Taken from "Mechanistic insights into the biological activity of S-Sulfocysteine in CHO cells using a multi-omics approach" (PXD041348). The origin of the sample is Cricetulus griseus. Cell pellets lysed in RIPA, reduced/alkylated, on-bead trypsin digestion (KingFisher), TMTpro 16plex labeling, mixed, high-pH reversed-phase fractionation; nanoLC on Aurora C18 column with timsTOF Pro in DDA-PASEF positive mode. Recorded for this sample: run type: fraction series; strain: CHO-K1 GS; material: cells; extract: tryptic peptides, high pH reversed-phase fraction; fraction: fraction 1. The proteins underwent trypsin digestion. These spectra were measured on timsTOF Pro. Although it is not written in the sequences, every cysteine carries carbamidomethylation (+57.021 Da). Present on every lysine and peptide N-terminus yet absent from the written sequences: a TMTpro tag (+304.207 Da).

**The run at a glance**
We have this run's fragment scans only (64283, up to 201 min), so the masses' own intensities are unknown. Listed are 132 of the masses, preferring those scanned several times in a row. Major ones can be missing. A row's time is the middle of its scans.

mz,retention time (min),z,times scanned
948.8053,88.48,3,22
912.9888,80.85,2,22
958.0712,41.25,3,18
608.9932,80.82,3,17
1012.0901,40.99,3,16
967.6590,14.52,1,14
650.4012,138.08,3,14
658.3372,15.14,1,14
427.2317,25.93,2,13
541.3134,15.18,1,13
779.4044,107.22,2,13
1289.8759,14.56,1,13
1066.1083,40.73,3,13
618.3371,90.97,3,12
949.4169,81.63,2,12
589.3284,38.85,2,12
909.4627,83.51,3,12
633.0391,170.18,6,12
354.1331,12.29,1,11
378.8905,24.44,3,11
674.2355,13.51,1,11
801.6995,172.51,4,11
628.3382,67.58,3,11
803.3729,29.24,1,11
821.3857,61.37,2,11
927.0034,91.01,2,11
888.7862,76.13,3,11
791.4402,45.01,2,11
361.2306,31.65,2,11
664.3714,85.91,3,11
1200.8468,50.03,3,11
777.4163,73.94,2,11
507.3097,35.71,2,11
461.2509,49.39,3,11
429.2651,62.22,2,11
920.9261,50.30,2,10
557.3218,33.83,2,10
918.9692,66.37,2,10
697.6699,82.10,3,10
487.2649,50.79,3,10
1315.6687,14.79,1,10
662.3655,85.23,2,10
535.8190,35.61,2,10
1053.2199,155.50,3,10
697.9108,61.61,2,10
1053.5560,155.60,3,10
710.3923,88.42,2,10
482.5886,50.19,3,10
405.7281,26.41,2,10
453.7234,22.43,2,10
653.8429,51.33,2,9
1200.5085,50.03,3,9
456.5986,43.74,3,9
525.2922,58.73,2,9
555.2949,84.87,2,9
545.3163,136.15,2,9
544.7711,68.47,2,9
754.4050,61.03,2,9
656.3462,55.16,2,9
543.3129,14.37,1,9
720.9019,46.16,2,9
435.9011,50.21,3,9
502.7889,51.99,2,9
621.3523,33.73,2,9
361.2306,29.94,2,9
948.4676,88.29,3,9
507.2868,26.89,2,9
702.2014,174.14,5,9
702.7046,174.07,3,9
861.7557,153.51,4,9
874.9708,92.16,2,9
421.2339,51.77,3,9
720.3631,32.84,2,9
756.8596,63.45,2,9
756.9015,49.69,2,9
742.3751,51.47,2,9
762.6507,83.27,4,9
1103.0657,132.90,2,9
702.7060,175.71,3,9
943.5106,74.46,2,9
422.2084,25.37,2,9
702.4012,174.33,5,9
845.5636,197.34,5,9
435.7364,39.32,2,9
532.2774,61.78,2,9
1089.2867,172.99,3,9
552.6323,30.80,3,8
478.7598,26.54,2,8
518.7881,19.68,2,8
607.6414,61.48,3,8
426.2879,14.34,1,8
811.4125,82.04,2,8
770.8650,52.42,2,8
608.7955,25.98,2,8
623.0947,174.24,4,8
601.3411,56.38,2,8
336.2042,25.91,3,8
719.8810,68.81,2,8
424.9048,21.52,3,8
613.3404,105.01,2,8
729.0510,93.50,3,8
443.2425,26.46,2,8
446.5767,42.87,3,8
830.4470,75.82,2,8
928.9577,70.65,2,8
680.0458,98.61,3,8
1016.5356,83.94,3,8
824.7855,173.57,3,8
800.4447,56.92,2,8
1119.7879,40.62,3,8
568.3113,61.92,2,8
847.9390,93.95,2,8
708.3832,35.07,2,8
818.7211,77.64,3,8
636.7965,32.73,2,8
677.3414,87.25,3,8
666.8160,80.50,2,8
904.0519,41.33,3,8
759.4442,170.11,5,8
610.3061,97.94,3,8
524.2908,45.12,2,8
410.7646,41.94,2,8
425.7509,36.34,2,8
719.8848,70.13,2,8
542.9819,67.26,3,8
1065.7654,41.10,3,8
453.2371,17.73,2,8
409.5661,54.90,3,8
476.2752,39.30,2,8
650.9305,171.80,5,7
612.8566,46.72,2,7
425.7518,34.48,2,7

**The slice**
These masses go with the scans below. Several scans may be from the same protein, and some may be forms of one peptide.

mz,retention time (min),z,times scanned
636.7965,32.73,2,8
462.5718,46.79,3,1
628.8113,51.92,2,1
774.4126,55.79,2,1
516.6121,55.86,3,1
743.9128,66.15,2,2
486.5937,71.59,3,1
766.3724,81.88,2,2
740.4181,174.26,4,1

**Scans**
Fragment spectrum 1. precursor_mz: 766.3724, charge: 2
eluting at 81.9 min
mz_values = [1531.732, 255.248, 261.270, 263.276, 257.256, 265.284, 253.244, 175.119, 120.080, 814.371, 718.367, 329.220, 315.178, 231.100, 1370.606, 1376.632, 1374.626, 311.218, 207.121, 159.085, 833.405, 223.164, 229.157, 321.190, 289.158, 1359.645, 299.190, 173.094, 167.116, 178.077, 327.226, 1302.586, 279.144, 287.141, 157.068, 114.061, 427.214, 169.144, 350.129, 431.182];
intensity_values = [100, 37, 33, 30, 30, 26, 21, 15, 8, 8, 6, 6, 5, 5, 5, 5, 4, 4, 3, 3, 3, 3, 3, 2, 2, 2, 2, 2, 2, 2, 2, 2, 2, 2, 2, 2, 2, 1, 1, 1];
Proposed sequence: CSFDTEEALR (confidence 0.90)
Protein: Mesoderm induction early response protein 1 (Mier1, A0A9J7JFW3)
Peak assignments: 1531.73 = prec, 175.12 = y1, 120.08 = imm(F), 814.37 = b4, 718.37 = y6, 833.41 = y7

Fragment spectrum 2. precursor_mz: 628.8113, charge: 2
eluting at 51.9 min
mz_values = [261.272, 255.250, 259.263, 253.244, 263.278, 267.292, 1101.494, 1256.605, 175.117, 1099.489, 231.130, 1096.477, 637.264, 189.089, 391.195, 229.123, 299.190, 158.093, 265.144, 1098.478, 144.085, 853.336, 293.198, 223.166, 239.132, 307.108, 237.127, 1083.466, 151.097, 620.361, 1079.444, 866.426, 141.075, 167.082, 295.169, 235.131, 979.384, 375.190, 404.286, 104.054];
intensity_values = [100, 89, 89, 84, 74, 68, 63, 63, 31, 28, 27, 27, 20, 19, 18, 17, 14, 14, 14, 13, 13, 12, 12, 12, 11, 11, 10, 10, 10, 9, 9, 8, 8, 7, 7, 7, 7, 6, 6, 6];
Proposed sequence: VSEMDSER (confidence 0.90)
Protein: Liprin-beta-1 (I79_017000, G3I0V9)
Peak assignments: 175.12 = y1, 637.26 = y5, 391.20 = y3, 158.09 = y1-NH3, 853.34 = y7, 620.36 = b3, 866.43 = b5, 404.29 = b1, 104.05 = imm(M)

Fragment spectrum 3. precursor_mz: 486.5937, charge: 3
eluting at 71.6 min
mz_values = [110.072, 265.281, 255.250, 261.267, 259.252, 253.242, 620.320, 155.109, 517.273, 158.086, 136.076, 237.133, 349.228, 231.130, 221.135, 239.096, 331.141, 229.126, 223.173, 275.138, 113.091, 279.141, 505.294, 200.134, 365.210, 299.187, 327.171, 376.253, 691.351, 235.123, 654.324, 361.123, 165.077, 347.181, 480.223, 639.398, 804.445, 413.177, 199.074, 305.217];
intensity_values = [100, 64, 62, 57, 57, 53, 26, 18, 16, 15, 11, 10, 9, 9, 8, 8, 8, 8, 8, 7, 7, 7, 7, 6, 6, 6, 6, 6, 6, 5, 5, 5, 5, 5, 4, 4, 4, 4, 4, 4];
Proposed sequence: AEDALHNLDR (confidence 0.65)
Protein: Serine/arginine-rich splicing factor 10 (Srsf10, A0A9J7JE67), if the peptide is right
Peak assignments: 110.07 = imm(H), 620.32 = b3, 517.27 = y4, 505.29 = b2, 376.25 = b1, 691.35 = b4, 654.32 = y5, 480.22 = internal-HNLD, 804.45 = b5, 305.22 = tag ion

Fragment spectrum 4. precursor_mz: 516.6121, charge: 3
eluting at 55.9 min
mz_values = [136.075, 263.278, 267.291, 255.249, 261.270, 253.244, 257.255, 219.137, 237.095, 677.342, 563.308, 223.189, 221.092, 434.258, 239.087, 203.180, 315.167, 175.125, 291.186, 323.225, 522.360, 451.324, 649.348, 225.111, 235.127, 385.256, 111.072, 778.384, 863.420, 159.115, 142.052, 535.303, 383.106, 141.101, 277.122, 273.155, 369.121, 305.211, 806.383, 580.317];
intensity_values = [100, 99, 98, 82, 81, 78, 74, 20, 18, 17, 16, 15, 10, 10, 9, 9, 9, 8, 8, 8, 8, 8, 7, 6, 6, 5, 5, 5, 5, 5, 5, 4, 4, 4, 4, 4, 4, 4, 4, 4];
Proposed sequence: EENEGYAK (confidence 0.99)
Protein: THO complex subunit 2 (Thoc2, A0A8C2M7L1)
Peak assignments: 136.08 = imm(Y), 677.34 = b3, 563.31 = b2, 434.26 = b1, 522.36 = y2, 451.32 = y1, 649.35 = a3, 863.42 = b5, 535.30 = a2, 806.38 = b4

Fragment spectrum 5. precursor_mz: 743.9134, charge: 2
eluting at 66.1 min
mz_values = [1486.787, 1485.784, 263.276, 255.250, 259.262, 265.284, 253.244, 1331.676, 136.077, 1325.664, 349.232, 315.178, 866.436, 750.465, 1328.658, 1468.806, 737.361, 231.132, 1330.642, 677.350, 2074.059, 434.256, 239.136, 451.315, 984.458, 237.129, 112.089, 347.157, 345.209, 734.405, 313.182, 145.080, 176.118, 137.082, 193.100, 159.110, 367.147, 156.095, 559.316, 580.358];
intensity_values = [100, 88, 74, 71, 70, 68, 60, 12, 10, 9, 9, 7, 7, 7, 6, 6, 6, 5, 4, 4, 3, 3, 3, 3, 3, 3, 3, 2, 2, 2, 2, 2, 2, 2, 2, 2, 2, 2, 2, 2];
Proposed sequence: ETSDGLEK (confidence 0.90)
Protein: Liprin-beta-1 (I79_017000, G3I0V9)
Peak assignments: 750.47 = y4, 737.36 = b4, 434.26 = b1, 451.32 = y1, 580.36 = y2

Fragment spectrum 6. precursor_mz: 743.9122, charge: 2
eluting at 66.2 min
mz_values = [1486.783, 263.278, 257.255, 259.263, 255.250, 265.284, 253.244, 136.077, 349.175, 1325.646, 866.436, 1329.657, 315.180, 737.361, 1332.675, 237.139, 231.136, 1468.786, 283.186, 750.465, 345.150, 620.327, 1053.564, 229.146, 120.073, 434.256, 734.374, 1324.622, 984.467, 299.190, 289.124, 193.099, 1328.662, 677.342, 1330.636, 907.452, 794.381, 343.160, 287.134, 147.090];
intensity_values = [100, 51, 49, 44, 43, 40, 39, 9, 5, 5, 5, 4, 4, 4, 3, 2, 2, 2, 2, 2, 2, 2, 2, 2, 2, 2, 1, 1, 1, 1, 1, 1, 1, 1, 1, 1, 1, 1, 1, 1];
Same precursor as scan 5 and at about the same time. The peaks in common include scan 5's b1, b4 and y4.
Proposed sequence: ETSDGLEK (confidence 0.90)
Protein: Liprin-beta-1 (I79_017000, G3I0V9)
Peak assignments: 737.36 = b4, 750.47 = y4, 1053.56 = y7, 434.26 = b1, 794.38 = b5

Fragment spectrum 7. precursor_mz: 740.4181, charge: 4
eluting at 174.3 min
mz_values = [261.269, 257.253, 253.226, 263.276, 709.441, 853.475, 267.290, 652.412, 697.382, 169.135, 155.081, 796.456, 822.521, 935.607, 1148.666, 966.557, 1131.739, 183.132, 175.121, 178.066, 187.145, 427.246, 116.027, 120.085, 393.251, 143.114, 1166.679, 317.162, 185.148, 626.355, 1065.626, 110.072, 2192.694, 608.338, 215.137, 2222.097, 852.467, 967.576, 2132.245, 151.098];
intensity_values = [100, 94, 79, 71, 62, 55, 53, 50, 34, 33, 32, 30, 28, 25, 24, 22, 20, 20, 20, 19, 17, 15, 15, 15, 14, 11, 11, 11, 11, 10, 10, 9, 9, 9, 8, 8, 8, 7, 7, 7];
Proposed sequence: FSSAVGLVTIVECCPVLLGPPLLGR (confidence 0.99)
Protein: Monocarboxylate transporter 1 (Slc16a1, G3IDS7)
Peak assignments: 709.44 = y7, 853.48 = b6, 652.41 = y6, 697.38 = b4, 796.46 = b5, 822.52 = y8, 935.61 = y9, 1148.67 = b9-H2O, 966.56 = b7, 1131.74 = y11, 175.12 = y1, 1166.68 = b9, 626.36 = b3, 1065.63 = b8, 608.34 = b3-H2O

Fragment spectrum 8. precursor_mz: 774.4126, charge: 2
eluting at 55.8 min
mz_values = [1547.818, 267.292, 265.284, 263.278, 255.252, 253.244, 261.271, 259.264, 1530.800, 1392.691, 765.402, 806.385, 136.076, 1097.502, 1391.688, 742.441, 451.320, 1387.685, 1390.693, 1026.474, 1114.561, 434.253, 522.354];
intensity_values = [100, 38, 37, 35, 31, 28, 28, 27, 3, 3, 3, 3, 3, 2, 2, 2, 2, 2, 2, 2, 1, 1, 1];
The same neutral mass as scan 4, at another charge and at about the same time. Shared peaks include scan 4's b1, b4, y1 and y2.
Proposed sequence: EENEGYAK (confidence 0.90)
Protein: THO complex subunit 2 (Thoc2, A0A8C2M7L1)
Peak assignments: 1547.82 = prec, 765.40 = prec-H2O(2+), 806.39 = b4, 136.08 = imm(Y), 1097.50 = b7, 742.44 = y4, 451.32 = y1, 1026.47 = b6, 1114.56 = y7, 434.25 = b1, 522.35 = y2

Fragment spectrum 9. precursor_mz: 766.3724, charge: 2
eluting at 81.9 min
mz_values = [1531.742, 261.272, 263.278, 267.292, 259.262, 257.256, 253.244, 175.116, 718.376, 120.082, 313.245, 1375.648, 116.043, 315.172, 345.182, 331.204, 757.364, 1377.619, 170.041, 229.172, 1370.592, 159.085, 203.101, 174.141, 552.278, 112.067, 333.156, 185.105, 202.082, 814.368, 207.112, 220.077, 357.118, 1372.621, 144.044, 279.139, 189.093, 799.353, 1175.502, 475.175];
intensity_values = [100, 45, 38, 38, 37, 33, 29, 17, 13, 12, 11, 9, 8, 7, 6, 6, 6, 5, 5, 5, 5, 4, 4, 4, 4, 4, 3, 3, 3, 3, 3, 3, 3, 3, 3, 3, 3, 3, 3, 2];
Same precursor as scan 1 and at about the same time. The peaks in common include that scan's b4, y1 and y6.
Proposed sequence: CSFDTEEALR (confidence 0.90)
Protein: Mesoderm induction early response protein 1 (Mier1, A0A9J7JFW3)
Peak assignments: 1531.74 = prec, 175.12 = y1, 718.38 = y6, 120.08 = imm(F), 757.36 = prec-H2O(2+), 552.28 = b2, 814.37 = b4

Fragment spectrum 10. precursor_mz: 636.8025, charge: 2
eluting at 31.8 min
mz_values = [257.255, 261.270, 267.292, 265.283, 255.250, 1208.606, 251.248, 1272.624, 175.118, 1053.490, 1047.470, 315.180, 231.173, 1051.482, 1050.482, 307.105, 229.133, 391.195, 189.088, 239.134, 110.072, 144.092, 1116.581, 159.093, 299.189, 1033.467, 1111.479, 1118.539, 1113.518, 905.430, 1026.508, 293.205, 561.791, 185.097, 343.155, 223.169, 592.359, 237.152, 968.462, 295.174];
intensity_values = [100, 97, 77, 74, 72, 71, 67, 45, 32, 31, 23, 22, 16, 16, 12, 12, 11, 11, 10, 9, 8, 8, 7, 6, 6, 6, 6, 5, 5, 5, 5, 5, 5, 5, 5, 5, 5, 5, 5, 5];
Proposed sequence: VSEM[Oxidation]DSER (confidence 0.90)
Protein: Liprin-beta-1 (I79_017000, G3I0V9)
Peak assignments: 175.12 = y1, 391.20 = y3, 592.36 = a3

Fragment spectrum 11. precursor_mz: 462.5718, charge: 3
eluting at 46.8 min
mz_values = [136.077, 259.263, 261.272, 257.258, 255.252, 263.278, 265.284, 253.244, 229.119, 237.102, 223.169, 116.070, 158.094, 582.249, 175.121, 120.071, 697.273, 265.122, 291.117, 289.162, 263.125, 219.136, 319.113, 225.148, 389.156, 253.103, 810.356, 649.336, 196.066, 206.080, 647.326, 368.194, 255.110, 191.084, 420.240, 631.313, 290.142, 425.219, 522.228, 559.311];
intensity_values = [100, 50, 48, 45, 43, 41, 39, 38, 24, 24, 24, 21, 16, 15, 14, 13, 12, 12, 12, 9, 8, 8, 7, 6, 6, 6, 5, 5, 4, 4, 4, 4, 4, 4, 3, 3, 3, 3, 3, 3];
Proposed sequence: DRLDYEDR (confidence 0.99)
Protein: Liprin-beta-1 (I79_017000, G3I0V9)
Peak assignments: 136.08 = imm(Y), 158.09 = y1-NH3, 582.25 = y4, 175.12 = y1, 697.27 = y5, 810.36 = y6, 420.24 = b1, 290.14 = y2, 559.31 = b2-NH3

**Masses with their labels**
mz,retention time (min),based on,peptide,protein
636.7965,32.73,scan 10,VSEM[Oxidation]DSER,Liprin-beta-1 (G3I0V9)
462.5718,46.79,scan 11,DRLDYEDR,Liprin-beta-1 (G3I0V9)
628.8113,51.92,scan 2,VSEMDSER,Liprin-beta-1 (G3I0V9)
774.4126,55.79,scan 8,EENEGYAK,Thoc2
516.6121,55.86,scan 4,EENEGYAK,Thoc2
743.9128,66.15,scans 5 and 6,ETSDGLEK,Liprin-beta-1 (G3I0V9)
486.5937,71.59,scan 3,AEDALHNLDR (uncertain),"Srsf10, if the peptide is right"
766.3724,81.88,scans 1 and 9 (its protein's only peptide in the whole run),CSFDTEEALR,Mier1 (rests on one peptide)
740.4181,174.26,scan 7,FSSAVGLVTIVECCPVLLGPPLLGR,Slc16a1

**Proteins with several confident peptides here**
- Scans 2, 5, 6, 10 and 11: 3 peptides of Liprin-beta-1 (I79_017000, G3I0V9). These scans cover residues 189-196, 214-221 and 448-455 of its 986 residues.